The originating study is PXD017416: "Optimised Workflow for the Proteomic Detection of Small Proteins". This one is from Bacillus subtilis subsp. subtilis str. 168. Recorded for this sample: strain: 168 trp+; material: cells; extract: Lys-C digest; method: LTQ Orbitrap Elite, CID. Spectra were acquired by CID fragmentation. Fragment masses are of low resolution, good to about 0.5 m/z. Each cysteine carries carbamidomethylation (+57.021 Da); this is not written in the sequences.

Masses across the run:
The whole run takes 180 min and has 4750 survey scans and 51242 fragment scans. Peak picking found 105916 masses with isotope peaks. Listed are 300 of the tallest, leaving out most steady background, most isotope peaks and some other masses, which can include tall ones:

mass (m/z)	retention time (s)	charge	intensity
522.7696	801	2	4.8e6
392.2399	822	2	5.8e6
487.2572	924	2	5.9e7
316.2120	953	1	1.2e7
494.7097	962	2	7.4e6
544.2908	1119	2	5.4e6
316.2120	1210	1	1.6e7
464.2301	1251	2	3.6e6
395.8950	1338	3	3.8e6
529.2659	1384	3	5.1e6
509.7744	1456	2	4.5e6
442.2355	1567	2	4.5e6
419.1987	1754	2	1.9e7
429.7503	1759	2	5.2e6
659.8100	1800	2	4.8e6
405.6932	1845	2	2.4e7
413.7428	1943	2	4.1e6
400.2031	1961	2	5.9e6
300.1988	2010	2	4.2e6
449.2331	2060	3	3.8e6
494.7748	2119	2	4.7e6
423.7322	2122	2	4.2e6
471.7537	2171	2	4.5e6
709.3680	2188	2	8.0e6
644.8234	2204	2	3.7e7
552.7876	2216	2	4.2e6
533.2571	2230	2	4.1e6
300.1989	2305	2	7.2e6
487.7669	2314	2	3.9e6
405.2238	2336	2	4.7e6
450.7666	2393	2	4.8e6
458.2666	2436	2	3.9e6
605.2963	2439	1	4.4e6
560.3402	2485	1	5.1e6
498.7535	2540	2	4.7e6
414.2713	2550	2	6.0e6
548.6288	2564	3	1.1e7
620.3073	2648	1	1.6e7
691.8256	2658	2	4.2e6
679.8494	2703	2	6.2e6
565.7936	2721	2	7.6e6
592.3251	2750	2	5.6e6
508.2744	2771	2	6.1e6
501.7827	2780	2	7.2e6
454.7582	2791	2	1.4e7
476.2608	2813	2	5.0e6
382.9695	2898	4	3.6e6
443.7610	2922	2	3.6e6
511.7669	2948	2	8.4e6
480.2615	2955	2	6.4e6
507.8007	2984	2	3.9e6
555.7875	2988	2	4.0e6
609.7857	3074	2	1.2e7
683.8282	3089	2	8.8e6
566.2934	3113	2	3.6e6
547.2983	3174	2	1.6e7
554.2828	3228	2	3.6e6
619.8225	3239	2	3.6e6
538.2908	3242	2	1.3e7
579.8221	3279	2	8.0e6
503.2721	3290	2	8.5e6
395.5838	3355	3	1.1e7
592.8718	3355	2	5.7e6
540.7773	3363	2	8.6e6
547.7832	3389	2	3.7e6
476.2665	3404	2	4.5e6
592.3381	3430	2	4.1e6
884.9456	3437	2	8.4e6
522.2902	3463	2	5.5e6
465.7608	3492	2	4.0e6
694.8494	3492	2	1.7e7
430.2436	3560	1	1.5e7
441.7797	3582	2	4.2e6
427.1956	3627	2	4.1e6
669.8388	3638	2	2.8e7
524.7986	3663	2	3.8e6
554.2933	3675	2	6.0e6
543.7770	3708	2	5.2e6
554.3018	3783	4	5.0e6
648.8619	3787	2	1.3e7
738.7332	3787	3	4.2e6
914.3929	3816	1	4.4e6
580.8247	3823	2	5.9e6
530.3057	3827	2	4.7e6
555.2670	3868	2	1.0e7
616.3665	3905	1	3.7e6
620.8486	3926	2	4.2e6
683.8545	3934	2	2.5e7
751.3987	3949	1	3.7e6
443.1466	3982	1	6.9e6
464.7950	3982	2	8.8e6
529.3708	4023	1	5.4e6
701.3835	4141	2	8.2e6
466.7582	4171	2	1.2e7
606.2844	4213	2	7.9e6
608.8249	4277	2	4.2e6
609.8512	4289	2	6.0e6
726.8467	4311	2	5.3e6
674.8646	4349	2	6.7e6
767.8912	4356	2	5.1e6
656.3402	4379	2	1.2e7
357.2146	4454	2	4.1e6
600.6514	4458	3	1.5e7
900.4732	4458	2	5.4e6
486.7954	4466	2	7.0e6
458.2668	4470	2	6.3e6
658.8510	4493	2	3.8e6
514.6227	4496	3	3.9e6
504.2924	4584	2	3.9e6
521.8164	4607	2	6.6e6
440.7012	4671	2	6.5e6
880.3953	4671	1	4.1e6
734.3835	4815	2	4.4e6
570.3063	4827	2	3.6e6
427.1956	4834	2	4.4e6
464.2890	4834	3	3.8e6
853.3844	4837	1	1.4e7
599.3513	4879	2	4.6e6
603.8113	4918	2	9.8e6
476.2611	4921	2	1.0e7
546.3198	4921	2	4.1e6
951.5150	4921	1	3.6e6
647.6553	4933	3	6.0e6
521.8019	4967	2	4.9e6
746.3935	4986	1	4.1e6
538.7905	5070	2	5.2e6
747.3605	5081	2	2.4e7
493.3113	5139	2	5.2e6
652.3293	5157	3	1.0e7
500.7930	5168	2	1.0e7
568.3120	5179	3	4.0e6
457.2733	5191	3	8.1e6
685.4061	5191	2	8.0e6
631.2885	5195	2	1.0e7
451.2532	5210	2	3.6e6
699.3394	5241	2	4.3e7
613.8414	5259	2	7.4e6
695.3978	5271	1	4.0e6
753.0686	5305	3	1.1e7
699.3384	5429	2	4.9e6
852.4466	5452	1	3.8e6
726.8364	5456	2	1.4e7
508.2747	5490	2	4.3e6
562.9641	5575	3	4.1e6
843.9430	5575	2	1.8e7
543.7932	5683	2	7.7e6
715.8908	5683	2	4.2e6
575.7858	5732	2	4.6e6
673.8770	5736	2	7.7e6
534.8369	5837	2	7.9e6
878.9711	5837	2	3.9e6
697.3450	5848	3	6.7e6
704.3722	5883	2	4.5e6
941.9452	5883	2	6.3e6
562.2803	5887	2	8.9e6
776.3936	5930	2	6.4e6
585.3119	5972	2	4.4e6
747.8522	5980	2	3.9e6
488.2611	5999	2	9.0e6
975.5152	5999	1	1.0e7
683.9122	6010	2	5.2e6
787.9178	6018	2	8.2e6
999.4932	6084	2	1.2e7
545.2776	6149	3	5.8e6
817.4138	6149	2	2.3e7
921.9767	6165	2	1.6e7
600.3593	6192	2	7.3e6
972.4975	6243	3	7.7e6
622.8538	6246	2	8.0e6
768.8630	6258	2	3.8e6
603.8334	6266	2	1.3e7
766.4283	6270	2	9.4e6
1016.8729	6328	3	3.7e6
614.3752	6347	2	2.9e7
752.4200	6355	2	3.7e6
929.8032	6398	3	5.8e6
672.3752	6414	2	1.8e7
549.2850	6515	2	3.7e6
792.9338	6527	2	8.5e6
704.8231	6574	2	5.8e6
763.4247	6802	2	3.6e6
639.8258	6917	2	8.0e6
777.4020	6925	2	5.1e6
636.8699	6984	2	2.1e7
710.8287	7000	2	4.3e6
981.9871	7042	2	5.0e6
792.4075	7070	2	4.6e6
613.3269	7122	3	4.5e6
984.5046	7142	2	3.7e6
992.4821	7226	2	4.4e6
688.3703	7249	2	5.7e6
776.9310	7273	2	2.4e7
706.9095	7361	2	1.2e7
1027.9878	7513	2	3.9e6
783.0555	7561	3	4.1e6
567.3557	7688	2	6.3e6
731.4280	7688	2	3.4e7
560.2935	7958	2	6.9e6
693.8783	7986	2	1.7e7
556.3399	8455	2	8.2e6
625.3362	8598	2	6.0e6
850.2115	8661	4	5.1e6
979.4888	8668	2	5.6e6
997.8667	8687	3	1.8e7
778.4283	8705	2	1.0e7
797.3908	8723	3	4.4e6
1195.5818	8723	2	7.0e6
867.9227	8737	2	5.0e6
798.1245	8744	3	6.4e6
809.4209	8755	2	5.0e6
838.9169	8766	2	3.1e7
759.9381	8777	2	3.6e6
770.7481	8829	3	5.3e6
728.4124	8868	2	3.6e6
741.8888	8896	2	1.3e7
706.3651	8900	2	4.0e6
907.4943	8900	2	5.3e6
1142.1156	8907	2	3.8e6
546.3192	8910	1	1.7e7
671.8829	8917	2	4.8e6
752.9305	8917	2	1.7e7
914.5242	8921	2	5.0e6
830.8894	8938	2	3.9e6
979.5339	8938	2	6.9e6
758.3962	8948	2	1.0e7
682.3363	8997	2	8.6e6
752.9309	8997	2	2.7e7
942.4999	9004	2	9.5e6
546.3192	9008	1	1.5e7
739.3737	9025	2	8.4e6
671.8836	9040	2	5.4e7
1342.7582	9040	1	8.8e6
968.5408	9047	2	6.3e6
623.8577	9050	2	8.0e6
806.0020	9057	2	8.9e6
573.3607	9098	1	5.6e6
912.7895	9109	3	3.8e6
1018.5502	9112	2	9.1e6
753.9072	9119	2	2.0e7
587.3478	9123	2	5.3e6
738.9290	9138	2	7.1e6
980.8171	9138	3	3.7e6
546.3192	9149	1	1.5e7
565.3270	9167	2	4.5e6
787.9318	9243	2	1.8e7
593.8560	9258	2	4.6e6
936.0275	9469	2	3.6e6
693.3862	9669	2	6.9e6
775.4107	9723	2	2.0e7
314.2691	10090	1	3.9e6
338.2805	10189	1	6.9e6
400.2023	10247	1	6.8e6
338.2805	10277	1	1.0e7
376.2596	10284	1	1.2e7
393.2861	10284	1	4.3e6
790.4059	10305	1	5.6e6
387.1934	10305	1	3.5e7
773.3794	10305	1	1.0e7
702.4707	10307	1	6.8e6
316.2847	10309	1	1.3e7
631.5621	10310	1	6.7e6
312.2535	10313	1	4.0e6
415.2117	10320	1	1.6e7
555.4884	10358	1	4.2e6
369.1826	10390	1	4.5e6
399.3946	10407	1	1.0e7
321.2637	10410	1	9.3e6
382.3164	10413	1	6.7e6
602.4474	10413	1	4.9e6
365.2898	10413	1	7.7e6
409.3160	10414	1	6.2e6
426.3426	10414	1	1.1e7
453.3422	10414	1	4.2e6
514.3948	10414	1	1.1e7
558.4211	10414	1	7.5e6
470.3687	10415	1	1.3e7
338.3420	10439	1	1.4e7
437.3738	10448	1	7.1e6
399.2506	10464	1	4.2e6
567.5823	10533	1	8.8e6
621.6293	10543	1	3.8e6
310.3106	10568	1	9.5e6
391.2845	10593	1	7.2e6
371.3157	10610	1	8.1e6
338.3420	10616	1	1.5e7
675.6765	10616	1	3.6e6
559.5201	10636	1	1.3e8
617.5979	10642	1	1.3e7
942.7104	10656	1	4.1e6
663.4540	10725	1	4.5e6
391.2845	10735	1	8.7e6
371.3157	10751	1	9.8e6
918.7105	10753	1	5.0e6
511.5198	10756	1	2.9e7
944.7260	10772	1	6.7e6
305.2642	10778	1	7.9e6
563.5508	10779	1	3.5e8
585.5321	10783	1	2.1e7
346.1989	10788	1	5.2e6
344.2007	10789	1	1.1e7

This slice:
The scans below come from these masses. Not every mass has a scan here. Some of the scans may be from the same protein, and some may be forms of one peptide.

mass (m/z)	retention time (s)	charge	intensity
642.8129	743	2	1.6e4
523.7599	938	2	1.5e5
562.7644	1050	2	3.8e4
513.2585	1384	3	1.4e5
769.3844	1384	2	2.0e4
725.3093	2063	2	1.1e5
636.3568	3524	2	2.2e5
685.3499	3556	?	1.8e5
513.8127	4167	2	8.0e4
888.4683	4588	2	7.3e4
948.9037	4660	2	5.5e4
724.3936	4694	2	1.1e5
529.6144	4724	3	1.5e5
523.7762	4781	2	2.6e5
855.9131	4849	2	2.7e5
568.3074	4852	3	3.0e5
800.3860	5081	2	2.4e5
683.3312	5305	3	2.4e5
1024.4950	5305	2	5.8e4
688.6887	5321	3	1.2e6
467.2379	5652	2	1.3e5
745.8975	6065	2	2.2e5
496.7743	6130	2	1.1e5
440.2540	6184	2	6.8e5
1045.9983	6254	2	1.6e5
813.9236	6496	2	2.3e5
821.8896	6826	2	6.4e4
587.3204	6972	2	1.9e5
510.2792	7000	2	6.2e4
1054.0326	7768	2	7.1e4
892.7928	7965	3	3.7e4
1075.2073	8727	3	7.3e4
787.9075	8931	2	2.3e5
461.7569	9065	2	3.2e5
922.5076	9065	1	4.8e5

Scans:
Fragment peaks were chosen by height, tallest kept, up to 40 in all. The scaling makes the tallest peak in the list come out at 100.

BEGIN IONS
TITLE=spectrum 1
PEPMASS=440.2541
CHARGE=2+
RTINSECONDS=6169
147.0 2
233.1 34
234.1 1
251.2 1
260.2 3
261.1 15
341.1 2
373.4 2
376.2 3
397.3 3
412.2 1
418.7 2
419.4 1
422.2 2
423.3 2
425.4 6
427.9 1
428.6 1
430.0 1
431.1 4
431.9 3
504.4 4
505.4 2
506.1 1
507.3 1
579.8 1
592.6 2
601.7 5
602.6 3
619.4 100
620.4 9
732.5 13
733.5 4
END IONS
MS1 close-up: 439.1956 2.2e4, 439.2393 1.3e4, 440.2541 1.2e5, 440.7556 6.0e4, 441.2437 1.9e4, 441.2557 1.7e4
Matched peaks:
ion	m/z
y2	260.2
y3	373.4
y4	504.4
y5	619.4
y6	732.5
b2	261.1
b3	376.2
b5	620.4
a2	233.1
y4 M+1	505.4
Peptide call: FLDMIIK
How sure: 0.50
Not ruled out: FIDMLIK (confidence 0.50)
Mass alone cannot separate the I and L versions.

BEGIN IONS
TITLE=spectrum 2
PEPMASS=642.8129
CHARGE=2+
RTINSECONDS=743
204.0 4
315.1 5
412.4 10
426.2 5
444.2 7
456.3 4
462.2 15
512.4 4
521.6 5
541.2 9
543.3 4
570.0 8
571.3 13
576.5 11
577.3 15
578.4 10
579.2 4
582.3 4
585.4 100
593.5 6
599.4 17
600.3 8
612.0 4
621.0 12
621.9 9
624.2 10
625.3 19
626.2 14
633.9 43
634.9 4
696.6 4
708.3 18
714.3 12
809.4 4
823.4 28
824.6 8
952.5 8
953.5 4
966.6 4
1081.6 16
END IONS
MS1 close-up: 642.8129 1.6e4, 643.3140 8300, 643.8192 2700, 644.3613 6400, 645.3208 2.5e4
Matched peaks:
ion	m/z
y2	204.0
y4	462.2
y5	577.3
y6	714.3
y10++	585.4
b5	571.3
b6	708.3
b7	823.4
b7++	412.4
b8	952.5
b9	1081.6
b9++	541.2
b10++	570.0
y3-H2O	315.1
y4-H2O	444.2
y7-H2O	809.4
y10-H2O++	576.5
a5	543.3
prec-H2O++	633.9
b7 M+1	824.6
b8 M+1	953.5
Peptide call: DSRVIHDEEGK
How sure: 0.99

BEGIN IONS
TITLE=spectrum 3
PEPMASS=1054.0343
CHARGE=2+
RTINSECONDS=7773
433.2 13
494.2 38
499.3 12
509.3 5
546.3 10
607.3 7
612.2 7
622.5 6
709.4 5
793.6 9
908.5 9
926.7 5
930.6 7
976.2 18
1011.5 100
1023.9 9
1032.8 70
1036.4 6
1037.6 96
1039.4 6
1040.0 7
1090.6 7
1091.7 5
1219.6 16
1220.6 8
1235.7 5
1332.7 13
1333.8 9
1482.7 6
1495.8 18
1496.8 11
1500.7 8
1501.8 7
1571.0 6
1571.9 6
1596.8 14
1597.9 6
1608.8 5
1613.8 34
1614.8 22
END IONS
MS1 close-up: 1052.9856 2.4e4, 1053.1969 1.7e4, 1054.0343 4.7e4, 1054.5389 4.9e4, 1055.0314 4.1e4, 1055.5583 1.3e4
Matched peaks:
ion	m/z
y4	494.2
y5	607.3
y7	793.6
y8	930.6
y9	1090.6
y10	1219.6
y11	1332.7
y12	1495.8
y13	1608.8
y15++	926.7
y16++	976.2
b4	499.3
b5	612.2
b12	1500.7
b13	1613.8
b12-H2O	1482.7
b13-NH3	1596.8
y9 M+1	1091.7
y10 M+1	1220.6
y11 M+1	1333.8
y12 M+1	1496.8
b12 M+1	1501.8
b13-NH3 M+1	1597.9
b13 M+1	1614.8
Peptide call: [Carbamyl]-IVNEIYLECHSVLPYSK
How sure: 0.85

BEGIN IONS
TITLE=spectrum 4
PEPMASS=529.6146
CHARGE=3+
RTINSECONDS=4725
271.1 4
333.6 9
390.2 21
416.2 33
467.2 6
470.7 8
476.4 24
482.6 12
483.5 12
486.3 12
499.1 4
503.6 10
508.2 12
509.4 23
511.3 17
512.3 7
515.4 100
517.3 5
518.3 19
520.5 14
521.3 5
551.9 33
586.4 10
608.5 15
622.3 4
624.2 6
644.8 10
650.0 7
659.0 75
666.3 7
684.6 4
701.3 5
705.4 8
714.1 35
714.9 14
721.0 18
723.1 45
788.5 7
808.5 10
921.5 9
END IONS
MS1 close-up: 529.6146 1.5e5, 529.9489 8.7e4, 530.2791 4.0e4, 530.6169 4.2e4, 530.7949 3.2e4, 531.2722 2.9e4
Matched peaks:
ion	m/z
y4	416.2
y6	666.3
y6++	333.6
y7++	390.2
y10++	551.9
y11++	608.5
y12++	659.0
y13++	723.1
b2	271.1
b5	622.3
b7	808.5
b8	921.5
b10++	586.4
b13++	721.0
y5-H2O	511.3
y12-H2O++	650.0
y13-H2O++	714.1
b4-H2O	467.2
Peptide call: [Carbamyl]-VQTLHGEIHIPGDK
How sure: 0.85

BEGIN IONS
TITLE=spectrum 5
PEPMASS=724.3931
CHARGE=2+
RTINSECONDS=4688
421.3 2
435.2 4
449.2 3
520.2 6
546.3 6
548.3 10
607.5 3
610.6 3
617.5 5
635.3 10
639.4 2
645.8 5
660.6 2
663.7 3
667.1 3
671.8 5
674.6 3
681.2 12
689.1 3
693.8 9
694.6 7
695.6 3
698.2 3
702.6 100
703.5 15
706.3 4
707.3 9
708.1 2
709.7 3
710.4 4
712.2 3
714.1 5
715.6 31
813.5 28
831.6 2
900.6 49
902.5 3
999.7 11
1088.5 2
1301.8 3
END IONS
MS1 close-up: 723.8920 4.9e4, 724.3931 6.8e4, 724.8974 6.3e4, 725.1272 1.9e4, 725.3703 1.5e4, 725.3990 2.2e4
Matched peaks:
ion	m/z
y5	546.3
y6	617.5
y8	813.5
y9	900.6
y10	999.7
y12++	639.4
b4	449.2
b5	548.3
b6	635.3
b8	831.6
b9	902.5
b13	1301.8
a4	421.3
prec-H2O++	715.6
Peptide call: GIDYVSPVASAQIK
How sure: 0.99

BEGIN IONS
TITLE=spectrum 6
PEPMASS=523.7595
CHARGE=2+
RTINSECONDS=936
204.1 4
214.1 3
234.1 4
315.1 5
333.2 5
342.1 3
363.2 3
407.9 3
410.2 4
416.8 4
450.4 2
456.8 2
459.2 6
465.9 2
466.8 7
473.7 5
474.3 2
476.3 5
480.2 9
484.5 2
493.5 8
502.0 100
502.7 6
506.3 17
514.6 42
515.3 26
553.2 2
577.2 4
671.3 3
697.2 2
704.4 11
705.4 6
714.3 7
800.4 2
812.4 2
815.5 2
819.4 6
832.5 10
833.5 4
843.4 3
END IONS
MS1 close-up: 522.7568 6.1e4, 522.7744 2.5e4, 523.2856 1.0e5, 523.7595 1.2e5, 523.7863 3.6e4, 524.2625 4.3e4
Matched peaks:
ion	m/z
y2	204.1
y3	333.2
y5	577.2
y7	819.4
y7++	410.2
y8++	466.8
b3	342.1
b6	714.3
b7	843.4
y3-H2O	315.1
b6-NH3	697.2
prec-H2O++	514.6
Peptide call: [Carbamyl]-ALNKEDEGK
How sure: 0.85

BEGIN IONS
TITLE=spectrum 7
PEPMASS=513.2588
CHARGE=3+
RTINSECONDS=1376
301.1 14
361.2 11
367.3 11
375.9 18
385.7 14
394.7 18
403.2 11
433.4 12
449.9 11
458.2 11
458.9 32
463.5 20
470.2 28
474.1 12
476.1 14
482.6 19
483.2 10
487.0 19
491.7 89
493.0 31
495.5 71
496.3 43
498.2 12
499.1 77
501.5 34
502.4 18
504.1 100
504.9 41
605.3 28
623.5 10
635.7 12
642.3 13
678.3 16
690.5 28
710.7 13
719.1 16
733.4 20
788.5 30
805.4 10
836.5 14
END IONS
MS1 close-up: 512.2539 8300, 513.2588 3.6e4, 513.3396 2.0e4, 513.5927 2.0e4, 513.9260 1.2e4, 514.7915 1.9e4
Matched peaks:
ion	m/z
y3	361.2
y4	476.1
y5	605.3
y6	733.4
y6++	367.3
y11++	690.5
y12++	719.1
b7	805.4
b7++	403.2
y4-H2O or b8-H2O++	458.2
Peptide call: TGVRGYK[Carbamyl]QEDVDK
How sure: 0.65
Not ruled out: [Carbamyl]-TGVRGYKQEDVDK (confidence 0.20)
Localization is not certain.

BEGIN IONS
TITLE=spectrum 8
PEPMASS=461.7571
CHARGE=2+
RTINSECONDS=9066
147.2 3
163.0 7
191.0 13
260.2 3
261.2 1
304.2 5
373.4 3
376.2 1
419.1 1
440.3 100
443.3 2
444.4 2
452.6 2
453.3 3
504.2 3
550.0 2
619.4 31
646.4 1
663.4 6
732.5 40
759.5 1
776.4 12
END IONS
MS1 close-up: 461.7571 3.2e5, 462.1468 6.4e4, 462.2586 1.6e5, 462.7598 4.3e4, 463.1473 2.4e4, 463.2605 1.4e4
Matched peaks:
ion	m/z
y1	147.2
y2	260.2
y3	373.4
y4	504.2
y5	619.4
y6	732.5
b1	191.0
b2	304.2
b5	663.4
b6	776.4
a1	163.0
Peptide call: [Carbamyl]-FLDMIIK
How sure: 0.85

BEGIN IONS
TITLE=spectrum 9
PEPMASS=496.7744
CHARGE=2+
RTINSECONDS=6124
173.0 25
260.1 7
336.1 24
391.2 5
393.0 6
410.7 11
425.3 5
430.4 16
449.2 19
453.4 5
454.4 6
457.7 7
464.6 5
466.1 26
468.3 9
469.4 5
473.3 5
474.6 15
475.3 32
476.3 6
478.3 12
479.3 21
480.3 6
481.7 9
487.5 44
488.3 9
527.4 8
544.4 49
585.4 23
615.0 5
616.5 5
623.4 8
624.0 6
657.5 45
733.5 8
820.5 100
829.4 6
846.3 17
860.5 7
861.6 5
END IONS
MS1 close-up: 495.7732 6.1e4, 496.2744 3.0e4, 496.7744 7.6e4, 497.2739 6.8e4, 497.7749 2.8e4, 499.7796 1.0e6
Matched peaks:
ion	m/z
y2	260.1
y4	430.4
y5	544.4
y6	657.5
y7	820.5
y7++	410.7
b1	173.0
b2	336.1
b3	449.2
b6	733.5
b7	846.3
y5-NH3	527.4
b7-NH3	829.4
prec-H2O++	487.5
Peptide call: [Carbamyl]-EYLNGIIK
How sure: 0.90

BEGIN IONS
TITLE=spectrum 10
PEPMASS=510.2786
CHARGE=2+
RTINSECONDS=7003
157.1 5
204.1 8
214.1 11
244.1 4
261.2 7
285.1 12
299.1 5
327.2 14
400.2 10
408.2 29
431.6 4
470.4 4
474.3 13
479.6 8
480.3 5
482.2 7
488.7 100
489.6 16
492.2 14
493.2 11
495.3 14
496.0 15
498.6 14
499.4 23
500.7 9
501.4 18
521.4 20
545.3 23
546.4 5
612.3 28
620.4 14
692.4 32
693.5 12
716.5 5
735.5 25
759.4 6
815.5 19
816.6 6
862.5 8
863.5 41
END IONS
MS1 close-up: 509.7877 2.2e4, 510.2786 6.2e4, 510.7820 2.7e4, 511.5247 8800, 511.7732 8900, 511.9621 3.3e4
Matched peaks:
ion	m/z
y2	261.2
y3	408.2
y4	521.4
y5	620.4
y6	735.5
y8	863.5
b1	157.1
b2	214.1
b3	285.1
b4	400.2
b5	499.4
b6	612.3
b7	759.4
y2-NH3	244.1
b5-NH3	482.2
prec-H2O++	501.4
Peptide call: [Carbamyl]-LGADVLFNK
How sure: 0.90

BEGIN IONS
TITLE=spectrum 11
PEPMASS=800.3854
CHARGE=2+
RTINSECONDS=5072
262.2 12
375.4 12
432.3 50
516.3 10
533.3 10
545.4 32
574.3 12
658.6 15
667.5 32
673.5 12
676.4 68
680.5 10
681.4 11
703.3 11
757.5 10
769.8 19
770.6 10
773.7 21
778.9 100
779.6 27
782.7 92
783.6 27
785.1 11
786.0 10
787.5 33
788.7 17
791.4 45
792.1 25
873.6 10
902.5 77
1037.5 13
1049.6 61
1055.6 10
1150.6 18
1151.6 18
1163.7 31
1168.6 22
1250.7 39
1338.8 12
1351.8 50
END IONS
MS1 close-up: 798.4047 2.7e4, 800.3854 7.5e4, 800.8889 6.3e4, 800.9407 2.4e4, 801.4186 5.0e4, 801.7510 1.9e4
Matched peaks:
ion	m/z
y2	262.2
y3	375.4
y4	432.3
y5	545.4
y6	673.5
y7	787.5
y8	902.5
y9	1049.6
y10	1163.7
y11	1250.7
y12	1351.8
y12++	676.4
b9	1055.6
b10	1168.6
b12	1338.8
y9-H2O++	516.3
b5-H2O	533.3
b6-H2O	680.5
b6-NH3	681.4
b9-H2O	1037.5
b10-H2O	1150.6
prec-H2O++	791.4
Peptide call: TFTSNFDNQIGLDK
How sure: 0.99

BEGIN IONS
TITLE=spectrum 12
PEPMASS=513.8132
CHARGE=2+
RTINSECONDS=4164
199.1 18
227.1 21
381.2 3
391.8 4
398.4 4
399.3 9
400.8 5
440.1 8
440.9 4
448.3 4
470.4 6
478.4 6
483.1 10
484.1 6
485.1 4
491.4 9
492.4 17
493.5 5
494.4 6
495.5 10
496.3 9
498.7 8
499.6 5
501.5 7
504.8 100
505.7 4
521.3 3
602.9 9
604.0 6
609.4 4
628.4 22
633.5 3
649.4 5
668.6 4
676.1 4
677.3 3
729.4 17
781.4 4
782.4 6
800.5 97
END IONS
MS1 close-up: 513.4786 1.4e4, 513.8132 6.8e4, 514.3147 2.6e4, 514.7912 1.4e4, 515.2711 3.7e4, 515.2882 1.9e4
Matched peaks:
ion	m/z
y6	628.4
y7	729.4
y8	800.5
y8++	400.8
b2	227.1
b4	399.3
b5	496.3
y8-H2O	782.4
b4-H2O	381.2
b5-H2O	478.4
a2	199.1
prec-H2O++	504.8
Peptide call: LLATPVGLDK
How sure: 0.90

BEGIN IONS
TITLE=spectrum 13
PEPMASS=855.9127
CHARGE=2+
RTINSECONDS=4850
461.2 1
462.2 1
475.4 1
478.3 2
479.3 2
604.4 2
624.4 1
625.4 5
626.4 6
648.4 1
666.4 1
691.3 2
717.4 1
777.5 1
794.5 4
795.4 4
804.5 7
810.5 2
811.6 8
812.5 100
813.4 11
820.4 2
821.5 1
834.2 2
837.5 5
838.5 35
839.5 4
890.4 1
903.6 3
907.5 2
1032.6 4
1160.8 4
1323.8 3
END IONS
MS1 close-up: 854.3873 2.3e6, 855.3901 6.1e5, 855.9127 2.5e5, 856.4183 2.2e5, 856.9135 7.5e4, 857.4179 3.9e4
Matched peaks:
ion	m/z
y4	475.4
y5	604.4
y7	804.5
y8	903.6
y9	1032.6
y10	1160.8
y11	1323.8
y14++	812.5
b8	907.5
Peptide call: SDNAYQEVSLEQLSK
How sure: 0.99

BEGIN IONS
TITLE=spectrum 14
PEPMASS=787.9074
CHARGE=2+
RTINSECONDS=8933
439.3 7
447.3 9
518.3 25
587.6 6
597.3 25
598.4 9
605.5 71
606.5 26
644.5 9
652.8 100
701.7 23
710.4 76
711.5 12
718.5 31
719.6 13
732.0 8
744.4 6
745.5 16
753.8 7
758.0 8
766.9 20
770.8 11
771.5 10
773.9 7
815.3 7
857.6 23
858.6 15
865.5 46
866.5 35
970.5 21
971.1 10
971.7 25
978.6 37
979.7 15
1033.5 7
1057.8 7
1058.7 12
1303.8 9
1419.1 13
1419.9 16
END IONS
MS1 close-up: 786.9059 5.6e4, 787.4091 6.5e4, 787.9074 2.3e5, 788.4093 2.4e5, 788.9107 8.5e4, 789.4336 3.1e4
Matched peaks:
ion	m/z
y4	447.3
y5	518.3
y6	605.5
y7	718.5
y8	865.5
y9	978.6
y12	1303.8
y12++	652.8
b5	597.3
b6	710.4
b7	857.6
b8	970.5
b9	1057.8
b5 M+1	598.4
y6 M+1	606.5
b6 M+1	711.5
y7 M+1	719.6
b7 M+1	858.6
y9 M+1	979.7
Peptide call: [Carbamyl]-IDPDILFISANEGK
How sure: 0.85

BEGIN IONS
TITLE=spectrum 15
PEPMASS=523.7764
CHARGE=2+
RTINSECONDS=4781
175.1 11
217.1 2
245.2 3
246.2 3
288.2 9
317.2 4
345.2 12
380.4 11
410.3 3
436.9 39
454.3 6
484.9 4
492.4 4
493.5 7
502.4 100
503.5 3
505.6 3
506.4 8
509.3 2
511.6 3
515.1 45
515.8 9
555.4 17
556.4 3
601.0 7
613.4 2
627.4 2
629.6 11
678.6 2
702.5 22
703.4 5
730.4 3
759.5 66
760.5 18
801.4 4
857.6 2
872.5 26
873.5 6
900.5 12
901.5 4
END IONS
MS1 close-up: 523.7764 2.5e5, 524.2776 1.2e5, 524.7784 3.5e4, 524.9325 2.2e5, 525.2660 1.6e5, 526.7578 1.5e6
Matched peaks:
ion	m/z
y2	246.2
y4	454.3
y5	555.4
y6	702.5
y7	759.5
y7++	380.4
y8	872.5
y8++	436.9
b1	175.1
b2	288.2
b3	345.2
b6	730.4
b7	801.4
b8	900.5
prec-H2O++	515.1
y5 M+1	556.4
y6 M+1	703.4
y7 M+1	760.5
y8 M+1	873.5
b8 M+1	901.5
Peptide call: [Carbamyl]-MLGFTHAVK
How sure: 0.85

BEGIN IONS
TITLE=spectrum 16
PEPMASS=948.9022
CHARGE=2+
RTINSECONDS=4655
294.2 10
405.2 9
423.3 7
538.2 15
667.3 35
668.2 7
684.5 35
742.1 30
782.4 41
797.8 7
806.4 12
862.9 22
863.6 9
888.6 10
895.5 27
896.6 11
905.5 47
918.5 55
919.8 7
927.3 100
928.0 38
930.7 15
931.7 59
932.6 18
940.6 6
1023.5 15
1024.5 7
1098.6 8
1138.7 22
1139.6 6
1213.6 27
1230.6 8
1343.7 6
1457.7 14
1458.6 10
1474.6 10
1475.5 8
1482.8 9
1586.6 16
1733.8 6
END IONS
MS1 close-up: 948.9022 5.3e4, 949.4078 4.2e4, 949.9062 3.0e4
Matched peaks:
ion	m/z
y2	294.2
y3	423.3
y4	538.2
y5	667.3
y6	782.4
y7	895.5
y8	1023.5
y9	1138.7
y11++	684.5
y12	1482.8
y13++	806.4
y14++	862.9
b10	1230.6
b12	1474.6
y3-H2O	405.2
b9-NH3	1098.6
b10-NH3	1213.6
b12-NH3	1457.7
b13-NH3	1586.6
b14-NH3	1733.8
y12++ or b6-NH3	742.1
y5 M+1	668.2
y7 M+1	896.6
y8 M+1	1024.5
y9 M+1	1139.6
b12-NH3 M+1	1458.6
b12 M+1	1475.5
Peptide call: [Carbamyl]-EIEDNDDKIDEDEFK
How sure: 0.85

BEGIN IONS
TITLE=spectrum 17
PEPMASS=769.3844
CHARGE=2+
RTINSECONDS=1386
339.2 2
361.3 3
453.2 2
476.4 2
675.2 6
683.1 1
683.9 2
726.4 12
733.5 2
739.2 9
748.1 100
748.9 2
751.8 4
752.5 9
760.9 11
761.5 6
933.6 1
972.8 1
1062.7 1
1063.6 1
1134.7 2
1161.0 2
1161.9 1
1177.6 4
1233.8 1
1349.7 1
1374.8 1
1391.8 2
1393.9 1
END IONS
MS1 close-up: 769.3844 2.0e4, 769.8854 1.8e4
Matched peaks:
ion	m/z
y3	361.3
y4	476.4
b6++	339.2
b8	933.6
b9	1062.7
b10	1177.6
b12	1391.8
Peptide call: [Carbamyl]-TGVRGYKQEDVDK
How sure: 0.35

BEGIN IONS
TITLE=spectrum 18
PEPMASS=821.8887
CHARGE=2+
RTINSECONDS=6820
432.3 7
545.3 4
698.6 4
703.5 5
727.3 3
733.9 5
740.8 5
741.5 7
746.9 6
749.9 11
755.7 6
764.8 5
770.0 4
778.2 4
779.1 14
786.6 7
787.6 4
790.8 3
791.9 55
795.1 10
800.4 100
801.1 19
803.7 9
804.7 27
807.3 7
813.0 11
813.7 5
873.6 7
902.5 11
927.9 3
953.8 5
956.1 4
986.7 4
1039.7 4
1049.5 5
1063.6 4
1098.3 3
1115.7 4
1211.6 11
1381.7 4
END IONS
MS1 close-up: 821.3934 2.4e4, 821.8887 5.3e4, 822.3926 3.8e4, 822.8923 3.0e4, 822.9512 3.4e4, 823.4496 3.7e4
Against scan 11, the neutral mass is about 43.01 Da heavier. Recurring here: scan 11's y4, y5, y8 and y9. Shifted by that mass: that scan's b10 to 1211.6, b12 to 1381.7.
Matched peaks:
ion	m/z
y4	432.3
y5	545.3
y8	902.5
y9	1049.5
y13++	749.9
b6	741.5
b10	1211.6
b12	1381.7
prec-H2O++	813.0
Peptide call: [Carbamyl]-TFTSNFDNQIGLDK
How sure: 0.90

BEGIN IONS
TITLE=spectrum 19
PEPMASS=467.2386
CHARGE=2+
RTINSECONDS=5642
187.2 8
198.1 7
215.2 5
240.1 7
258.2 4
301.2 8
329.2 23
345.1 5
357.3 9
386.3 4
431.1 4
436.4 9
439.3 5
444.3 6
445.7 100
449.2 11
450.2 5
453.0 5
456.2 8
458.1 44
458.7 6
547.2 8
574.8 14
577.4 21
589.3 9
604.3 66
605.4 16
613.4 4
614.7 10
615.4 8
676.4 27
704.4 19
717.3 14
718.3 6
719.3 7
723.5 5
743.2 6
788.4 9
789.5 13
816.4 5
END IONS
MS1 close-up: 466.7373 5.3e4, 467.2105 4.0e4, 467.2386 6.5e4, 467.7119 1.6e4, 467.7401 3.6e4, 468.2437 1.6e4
Matched peaks:
ion	m/z
y4	577.4
y5	676.4
y6	789.5
b2	258.2
b3	357.3
b2-H2O	240.1
a3	329.2
prec-H2O++	458.1
Peptide call: [Carbamyl]-TIVDEWK
How sure: 0.55

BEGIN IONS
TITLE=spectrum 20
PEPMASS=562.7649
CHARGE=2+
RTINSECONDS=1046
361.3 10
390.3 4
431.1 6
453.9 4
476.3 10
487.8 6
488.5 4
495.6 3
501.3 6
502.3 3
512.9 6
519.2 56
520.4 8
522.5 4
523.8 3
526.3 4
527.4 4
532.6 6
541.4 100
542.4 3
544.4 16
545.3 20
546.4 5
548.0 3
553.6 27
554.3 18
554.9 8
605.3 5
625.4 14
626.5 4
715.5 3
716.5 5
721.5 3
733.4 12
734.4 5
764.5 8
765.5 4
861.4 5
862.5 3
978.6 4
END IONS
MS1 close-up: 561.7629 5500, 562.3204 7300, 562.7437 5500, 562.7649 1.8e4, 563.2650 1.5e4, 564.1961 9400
Matched peaks:
ion	m/z
y3	361.3
y4	476.3
y5	605.3
y6	733.4
y7	861.4
y8++	512.9
b6	764.5
b8	978.6
y6-H2O	715.5
prec-H2O++	553.6
y6 M+1	734.4
b6 M+1	765.5
y7 M+1	862.5
Peptide call: [Carbamyl]-GYKQEDVDK
How sure: 0.85

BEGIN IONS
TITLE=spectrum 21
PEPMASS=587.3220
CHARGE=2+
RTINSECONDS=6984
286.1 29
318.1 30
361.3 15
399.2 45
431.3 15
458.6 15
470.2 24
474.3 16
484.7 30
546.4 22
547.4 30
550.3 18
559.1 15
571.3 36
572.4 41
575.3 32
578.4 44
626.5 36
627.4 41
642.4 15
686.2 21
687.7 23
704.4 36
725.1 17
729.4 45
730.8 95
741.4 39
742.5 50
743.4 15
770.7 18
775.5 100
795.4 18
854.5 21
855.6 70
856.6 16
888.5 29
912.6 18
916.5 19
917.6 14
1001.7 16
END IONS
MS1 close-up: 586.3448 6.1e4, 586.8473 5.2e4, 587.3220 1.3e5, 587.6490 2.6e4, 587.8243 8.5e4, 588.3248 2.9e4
Matched peaks:
ion	m/z
y3	361.3
y4	474.3
y5	575.3
y6	704.4
y7	775.5
y8	888.5
y9	1001.7
b2	286.1
b3	399.2
b4	470.2
b8	912.6
b7-H2O	795.4
prec-H2O++	578.4
Peptide call: [Carbamyl]-ELIAETIVDK
How sure: 0.80

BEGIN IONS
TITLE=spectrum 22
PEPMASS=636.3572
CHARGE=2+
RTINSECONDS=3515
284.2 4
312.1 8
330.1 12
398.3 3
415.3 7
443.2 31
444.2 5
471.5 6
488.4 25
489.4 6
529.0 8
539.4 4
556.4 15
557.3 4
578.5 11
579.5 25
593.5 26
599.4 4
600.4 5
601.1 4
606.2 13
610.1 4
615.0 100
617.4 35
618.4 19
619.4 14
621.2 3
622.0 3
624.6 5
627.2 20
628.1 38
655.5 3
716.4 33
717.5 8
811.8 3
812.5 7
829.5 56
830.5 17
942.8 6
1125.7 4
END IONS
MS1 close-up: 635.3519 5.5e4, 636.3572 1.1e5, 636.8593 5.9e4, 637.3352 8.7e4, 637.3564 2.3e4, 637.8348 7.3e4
Matched peaks:
ion	m/z
y4	488.4
y5	617.4
y6	716.4
y7	829.5
y8	942.8
y9++	529.0
y10++	579.5
b3	330.1
b4	443.2
b5	556.4
b6	655.5
b10	1125.7
y5-H2O	599.4
y5-NH3	600.4
y7-NH3	812.5
b3-H2O	312.1
b5-NH3	539.4
prec-H2O++	627.2
b4 M+1	444.2
y4 M+1	489.4
b5 M+1	557.3
y6 M+1	717.5
y7 M+1	830.5
Peptide call: [Carbamyl]-ATNILVEGQRK
How sure: 0.85

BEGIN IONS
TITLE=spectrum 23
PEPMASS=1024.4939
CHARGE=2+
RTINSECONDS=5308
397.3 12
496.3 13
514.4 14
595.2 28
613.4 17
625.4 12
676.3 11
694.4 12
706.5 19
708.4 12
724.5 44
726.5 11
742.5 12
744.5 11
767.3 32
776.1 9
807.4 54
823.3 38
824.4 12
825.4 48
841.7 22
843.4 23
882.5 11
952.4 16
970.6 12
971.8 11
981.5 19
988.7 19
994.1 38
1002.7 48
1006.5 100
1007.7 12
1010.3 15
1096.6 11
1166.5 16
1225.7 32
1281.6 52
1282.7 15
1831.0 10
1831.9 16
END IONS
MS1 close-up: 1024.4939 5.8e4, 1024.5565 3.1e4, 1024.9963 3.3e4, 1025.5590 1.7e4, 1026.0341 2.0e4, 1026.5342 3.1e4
Matched peaks:
ion	m/z
y7	767.3
y8	882.5
y10	1096.6
y11	1225.7
y11++	613.4
y17++	981.5
b6	708.4
b7	823.3
b8	952.4
b10	1166.5
b11	1281.6
b16	1831.0
b7 M+1	824.4
b11 M+1	1282.7
Peptide call: SREATYDETIDSFTTIAK
How sure: 0.90

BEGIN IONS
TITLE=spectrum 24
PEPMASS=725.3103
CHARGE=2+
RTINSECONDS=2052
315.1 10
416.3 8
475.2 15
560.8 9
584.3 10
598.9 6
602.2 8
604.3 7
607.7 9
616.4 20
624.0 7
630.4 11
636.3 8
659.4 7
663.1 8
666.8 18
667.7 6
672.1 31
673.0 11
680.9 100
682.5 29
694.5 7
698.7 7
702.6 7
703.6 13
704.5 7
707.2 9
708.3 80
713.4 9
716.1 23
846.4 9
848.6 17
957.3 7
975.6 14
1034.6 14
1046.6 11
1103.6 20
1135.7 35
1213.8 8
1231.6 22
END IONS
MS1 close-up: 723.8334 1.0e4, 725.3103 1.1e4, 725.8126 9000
Matched peaks:
ion	m/z
y4	475.2
y5	604.3
y7	848.6
y8	1034.6
y9	1135.7
b3	315.1
b4	416.3
b5	602.2
b7	846.4
b8	975.6
b9	1103.6
b10	1231.6
b10++	616.4
b11++	680.9
y6-NH3	702.6
y10-H2O++	624.0
y11-H2O++	659.4
b5-H2O	584.3
b6-H2O	713.4
b8-H2O	957.3
b10-H2O	1213.8
b11-H2O++	672.1
Peptide call: NAETWEDEKQEA
How sure: 0.99

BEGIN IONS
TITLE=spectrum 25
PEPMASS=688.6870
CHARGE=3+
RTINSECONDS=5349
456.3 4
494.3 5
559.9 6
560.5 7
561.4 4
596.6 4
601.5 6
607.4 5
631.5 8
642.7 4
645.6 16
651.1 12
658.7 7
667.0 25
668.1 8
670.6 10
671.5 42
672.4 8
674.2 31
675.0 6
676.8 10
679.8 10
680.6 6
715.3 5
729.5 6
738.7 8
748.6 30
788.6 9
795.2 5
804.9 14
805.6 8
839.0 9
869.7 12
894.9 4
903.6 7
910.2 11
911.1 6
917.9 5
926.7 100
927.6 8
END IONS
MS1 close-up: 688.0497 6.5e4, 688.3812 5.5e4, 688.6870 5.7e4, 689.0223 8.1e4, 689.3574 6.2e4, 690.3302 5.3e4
Against scan 3, the neutral mass is about 43.01 Da lighter. The peaks in common include that scan's y4, y5 and y15++. Moved by the same mass: that scan's b4 to 456.3.
Matched peaks:
ion	m/z
y4	494.3
y5	607.4
y11++	667.0
y12++	748.6
y13++	804.9
y14++	869.7
y15++	926.7
y16+++	651.1
b4	456.3
b11++	679.8
b12++	729.5
Peptide call: IVNEIYLECHSVLPYSK
How sure: 0.99

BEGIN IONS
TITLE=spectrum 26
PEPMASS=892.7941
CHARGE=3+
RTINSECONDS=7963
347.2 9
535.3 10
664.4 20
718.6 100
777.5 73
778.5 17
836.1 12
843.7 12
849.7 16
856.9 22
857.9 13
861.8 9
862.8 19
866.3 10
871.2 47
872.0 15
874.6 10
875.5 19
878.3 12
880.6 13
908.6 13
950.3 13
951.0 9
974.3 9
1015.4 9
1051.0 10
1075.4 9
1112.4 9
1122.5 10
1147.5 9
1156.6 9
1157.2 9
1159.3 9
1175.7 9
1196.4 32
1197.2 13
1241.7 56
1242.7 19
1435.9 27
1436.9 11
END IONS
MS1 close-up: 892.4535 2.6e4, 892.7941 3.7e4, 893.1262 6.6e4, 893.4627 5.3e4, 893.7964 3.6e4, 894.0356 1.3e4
Matched peaks:
ion	m/z
y3	347.2
y5	535.3
y6	664.4
y7	777.5
y11	1175.7
y13	1435.9
y13++	718.6
y21++	1075.4
y23++	1196.4
b11	1112.4
b12	1241.7
b21++	1122.5
b8-NH3	880.6
y7 M+1	778.5
b12 M+1	1242.7
y13 M+1	1436.9
Peptide call: [Carbamyl]-LEIKPSADSGAEPYGDLIIETSSLK
How sure: 0.30
Not ruled out: LEIK[Carbamyl]PSADSGAEPYGDLIIETSSLK (confidence 0.05)
Localization is not certain.

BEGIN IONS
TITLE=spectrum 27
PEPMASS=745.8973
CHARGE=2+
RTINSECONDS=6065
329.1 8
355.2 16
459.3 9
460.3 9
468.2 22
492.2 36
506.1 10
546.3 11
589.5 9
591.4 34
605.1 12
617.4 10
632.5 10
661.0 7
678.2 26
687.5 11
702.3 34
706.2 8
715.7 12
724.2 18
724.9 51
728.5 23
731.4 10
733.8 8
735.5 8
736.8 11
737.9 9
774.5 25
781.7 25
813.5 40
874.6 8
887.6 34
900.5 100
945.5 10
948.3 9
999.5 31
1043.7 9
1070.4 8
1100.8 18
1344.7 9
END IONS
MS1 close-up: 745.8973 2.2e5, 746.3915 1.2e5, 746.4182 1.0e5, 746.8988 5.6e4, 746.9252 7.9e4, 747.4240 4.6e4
Relative to scan 5, this peptide measures about 43.01 Da heavier. Shared peaks include that scan's y5, y6, y8, y9 and y10. Shifted by that mass: that scan's b4 to 492.2, b5 to 591.4, b6 to 678.2, b9 to 945.5, b13 to 1344.7.
Matched peaks:
ion	m/z
y4	459.3
y5	546.3
y6	617.4
y8	813.5
y9	900.5
y10	999.5
b3	329.1
b4	492.2
b5	591.4
b6	678.2
b9	945.5
b13	1344.7
prec-H2O++	736.8
Peptide call: [Carbamyl]-GIDYVSPVASAQIK
How sure: 0.90

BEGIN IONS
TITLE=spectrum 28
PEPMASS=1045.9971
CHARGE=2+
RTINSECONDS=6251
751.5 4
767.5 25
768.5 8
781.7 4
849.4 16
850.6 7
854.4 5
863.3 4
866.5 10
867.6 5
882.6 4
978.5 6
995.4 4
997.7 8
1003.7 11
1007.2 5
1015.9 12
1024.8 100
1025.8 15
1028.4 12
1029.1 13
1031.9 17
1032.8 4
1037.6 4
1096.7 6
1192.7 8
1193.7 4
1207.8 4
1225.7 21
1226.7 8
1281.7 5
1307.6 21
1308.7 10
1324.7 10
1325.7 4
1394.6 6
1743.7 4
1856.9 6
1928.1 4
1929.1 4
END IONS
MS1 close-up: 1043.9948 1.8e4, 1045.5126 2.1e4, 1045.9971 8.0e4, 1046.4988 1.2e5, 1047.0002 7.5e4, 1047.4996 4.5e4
Matched peaks:
ion	m/z
y7	767.5
y8	882.6
y10	1096.7
y11	1225.7
b6	751.5
b7	866.5
b8	995.4
b11	1324.7
y11-H2O	1207.8
b7-NH3	849.4
b8-NH3	978.5
b10-NH3	1192.7
b11-NH3	1307.6
b12-NH3	1394.6
b15-NH3	1743.7
b16-NH3	1856.9
y7 M+1	768.5
b7-NH3 M+1	850.6
b7 M+1	867.6
b10-NH3 M+1	1193.7
y11 M+1	1226.7
b11-NH3 M+1	1308.7
b11 M+1	1325.7
Peptide call: [Carbamyl]-SREATYDETIDSFTTIAK
How sure: 0.35

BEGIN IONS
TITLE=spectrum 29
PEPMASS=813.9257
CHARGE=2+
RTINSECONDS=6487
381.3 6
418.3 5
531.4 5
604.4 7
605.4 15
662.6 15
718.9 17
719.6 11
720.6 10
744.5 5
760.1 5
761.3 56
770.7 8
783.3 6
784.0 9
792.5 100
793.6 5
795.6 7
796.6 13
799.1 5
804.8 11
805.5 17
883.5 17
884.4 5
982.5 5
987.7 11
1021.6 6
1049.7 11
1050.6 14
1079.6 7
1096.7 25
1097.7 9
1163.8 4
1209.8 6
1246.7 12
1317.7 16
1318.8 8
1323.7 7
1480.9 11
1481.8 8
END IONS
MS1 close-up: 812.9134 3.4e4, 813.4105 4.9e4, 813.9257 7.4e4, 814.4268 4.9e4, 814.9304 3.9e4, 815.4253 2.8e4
Matched peaks: -
Peptide call: no confident match

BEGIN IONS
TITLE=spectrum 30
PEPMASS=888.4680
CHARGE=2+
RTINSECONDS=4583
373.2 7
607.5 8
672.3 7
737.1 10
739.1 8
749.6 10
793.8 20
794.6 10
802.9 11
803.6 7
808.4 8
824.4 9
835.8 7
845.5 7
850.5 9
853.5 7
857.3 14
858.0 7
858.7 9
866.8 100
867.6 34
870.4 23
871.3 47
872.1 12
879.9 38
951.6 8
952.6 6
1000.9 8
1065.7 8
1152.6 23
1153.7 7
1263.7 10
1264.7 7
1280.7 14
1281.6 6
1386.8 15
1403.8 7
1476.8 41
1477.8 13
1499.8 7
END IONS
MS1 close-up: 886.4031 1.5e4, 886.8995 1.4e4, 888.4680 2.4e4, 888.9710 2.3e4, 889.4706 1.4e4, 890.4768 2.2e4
Matched peaks:
ion	m/z
y3	373.2
y6	749.6
y7	850.5
y8	951.6
y9	1065.7
y10	1152.6
y11	1280.7
y13	1476.8
y13++	739.1
y14++	802.9
b12	1403.8
y11-NH3	1263.7
b5-NH3	607.5
b7-NH3	808.4
b12-NH3	1386.8
b13-NH3	1499.8
prec-H2O++	879.9
y10 M+1	1153.7
y11-NH3 M+1	1264.7
y11 M+1	1281.6
y13 M+1	1477.8
Peptide call: [Carbamyl]-KQPVQSNTTNFDILK
How sure: 0.75
Not ruled out: K[Carbamyl]QPVQSNTTNFDILK (confidence 0.10)
Localization is not certain.

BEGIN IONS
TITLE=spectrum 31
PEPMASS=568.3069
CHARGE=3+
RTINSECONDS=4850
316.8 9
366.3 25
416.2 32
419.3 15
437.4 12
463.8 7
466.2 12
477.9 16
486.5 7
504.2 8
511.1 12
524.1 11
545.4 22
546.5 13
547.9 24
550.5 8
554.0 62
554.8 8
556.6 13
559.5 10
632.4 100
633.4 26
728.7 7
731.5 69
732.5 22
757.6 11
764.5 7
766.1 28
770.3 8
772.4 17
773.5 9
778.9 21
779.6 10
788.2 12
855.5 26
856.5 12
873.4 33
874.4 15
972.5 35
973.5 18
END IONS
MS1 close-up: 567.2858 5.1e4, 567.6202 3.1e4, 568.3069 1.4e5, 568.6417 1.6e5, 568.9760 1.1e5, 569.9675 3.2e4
Matched peaks:
ion	m/z
y4	545.4
y5	632.4
y5++	316.8
y6	731.5
y6++	366.3
y8++	466.2
y9++	524.1
y13++	766.1
y13+++	511.1
b6	772.4
b7	873.4
b7++	437.4
b8	972.5
b13++	778.9
b7-H2O	855.5
b8-H2O++	477.9
y3 or y7++	416.2
y5 M+1	633.4
y6 M+1	732.5
b6 M+1	773.5
b7-H2O M+1	856.5
b7 M+1	874.4
b8 M+1	973.5
Peptide call: [Carbamyl]-ETNRIDTVVSELRK
How sure: 0.85

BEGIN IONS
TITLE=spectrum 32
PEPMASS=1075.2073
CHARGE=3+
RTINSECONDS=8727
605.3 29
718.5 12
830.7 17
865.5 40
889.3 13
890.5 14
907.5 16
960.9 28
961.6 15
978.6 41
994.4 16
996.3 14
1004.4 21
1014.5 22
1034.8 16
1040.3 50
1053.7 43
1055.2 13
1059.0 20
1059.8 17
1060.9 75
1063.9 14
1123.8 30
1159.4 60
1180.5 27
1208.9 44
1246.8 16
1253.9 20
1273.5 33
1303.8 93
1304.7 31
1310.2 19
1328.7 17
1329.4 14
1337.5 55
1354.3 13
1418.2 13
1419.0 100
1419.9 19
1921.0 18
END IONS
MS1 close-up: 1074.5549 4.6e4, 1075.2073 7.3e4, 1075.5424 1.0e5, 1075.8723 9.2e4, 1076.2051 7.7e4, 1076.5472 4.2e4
Against scan 14, the neutral mass is about 1648.80 Da heavier. Recurring here: that scan's y6, y7, y8, y9 and y12.
Matched peaks:
ion	m/z
y6	605.3
y7	718.5
y8	865.5
y9	978.6
y12	1303.8
y15++	830.7
y19++	1059.0
y21++	1159.4
y22++	1208.9
y23++	1273.5
y24++	1337.5
y25++	1419.0
b8	907.5
b9	994.4
b17	1921.0
b17++	960.9
b20++	1123.8
b21++	1180.5
b22++	1253.9
b23++	1310.2
b8-H2O	889.3
b8-NH3	890.5
y12 M+1	1304.7
Peptide call: SDNAYQEVSLEQLSKIDPDILFISANEGK
How sure: 0.90

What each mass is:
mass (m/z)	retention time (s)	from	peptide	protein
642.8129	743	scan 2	DSRVIHDEEGK	yfmC
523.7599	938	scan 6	[Carbamyl]-ALNKEDEGK	yfmC
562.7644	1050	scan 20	[Carbamyl]-GYKQEDVDK	gpsB
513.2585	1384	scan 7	TGVRGYK[Carbamyl]QEDVDK (site uncertain)	gpsB
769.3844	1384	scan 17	[Carbamyl]-TGVRGYKQEDVDK (only a guess)	gpsB, if the peptide is right
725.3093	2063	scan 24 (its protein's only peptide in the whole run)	NAETWEDEKQEA	alsT (rests on one peptide)
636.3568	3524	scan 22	[Carbamyl]-ATNILVEGQRK	yydB
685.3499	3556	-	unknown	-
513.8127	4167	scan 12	LLATPVGLDK	moeA
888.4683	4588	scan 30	[Carbamyl]-KQPVQSNTTNFDILK (site uncertain)	gpsB
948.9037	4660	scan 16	[Carbamyl]-EIEDNDDKIDEDEFK	yydB
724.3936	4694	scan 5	GIDYVSPVASAQIK	aroA
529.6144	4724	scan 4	[Carbamyl]-VQTLHGEIHIPGDK	aroA
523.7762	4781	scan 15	[Carbamyl]-MLGFTHAVK	yfmC
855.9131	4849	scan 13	SDNAYQEVSLEQLSK	yfmC
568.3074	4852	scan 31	[Carbamyl]-ETNRIDTVVSELRK	aroA
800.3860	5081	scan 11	TFTSNFDNQIGLDK	yydB
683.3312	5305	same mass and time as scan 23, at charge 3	SREATYDETIDSFTTIAK	yfmC
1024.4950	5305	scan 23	SREATYDETIDSFTTIAK	yfmC
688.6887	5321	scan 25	IVNEIYLECHSVLPYSK	yydB
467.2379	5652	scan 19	[Carbamyl]-TIVDEWK (uncertain)	yfmC, if the peptide is right
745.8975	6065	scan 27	[Carbamyl]-GIDYVSPVASAQIK	aroA
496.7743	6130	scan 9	[Carbamyl]-EYLNGIIK	yydB
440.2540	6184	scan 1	FLDMIIK (I or L uncertain)	gpsB
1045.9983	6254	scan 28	[Carbamyl]-SREATYDETIDSFTTIAK (only a guess)	yfmC, if the peptide is right
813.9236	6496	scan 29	unknown	-
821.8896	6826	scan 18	[Carbamyl]-TFTSNFDNQIGLDK	yydB
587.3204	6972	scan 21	[Carbamyl]-ELIAETIVDK (uncertain)	yydB, if the peptide is right
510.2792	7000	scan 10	[Carbamyl]-LGADVLFNK	moeA
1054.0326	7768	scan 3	[Carbamyl]-IVNEIYLECHSVLPYSK	yydB
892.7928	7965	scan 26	[Carbamyl]-LEIKPSADSGAEPYGDLIIETSSLK (only a guess)	aroA, if the peptide is right
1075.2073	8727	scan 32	SDNAYQEVSLEQLSKIDPDILFISANEGK	yfmC
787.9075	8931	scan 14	[Carbamyl]-IDPDILFISANEGK	yfmC
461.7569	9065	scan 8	[Carbamyl]-FLDMIIK	gpsB
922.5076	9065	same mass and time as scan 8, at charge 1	[Carbamyl]-FLDMIIK	gpsB

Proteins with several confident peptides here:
- Scans 1, 7, 8, 20 and 30: 4 peptides of Cell cycle protein GpsB (gpsB, P0CI74). These scans cover residues 20-39 and 68-82 of its 98 residues. Scan 17 may belong here too.
- Scans 2, 6, 13, 14, 15, 23 and 32: 7 peptides of Fe(3+)-citrate-binding protein YfmC (yfmC, O34348). These scans cover residues 41-51, 148-174 and 224-261 of its 315 residues. Scans 19 and 28 may belong here too.
- Scans 3, 9, 11, 16, 18, 22 and 25: 5 peptides of Uncharacterized metallophosphoesterase-like protein YydB (yydB, Q45600). These scans cover residues 62-69, 117-127, 324-338, 353-366 and 434-450 of its 481 residues. Scan 21 may belong here too.
- Scans 4, 5, 27 and 31: 3 peptides of 3-phosphoshikimate 1-carboxyvinyltransferase (aroA, P20691). These scans cover residues 6-19, 155-168 and 340-353 of its 428 residues. Scan 26 may belong here too.
- Scans 10 and 12: 2 peptides of Molybdopterin molybdenumtransferase (moeA, O31703). These scans cover residues 276-284 and 368-377 of its 430 residues.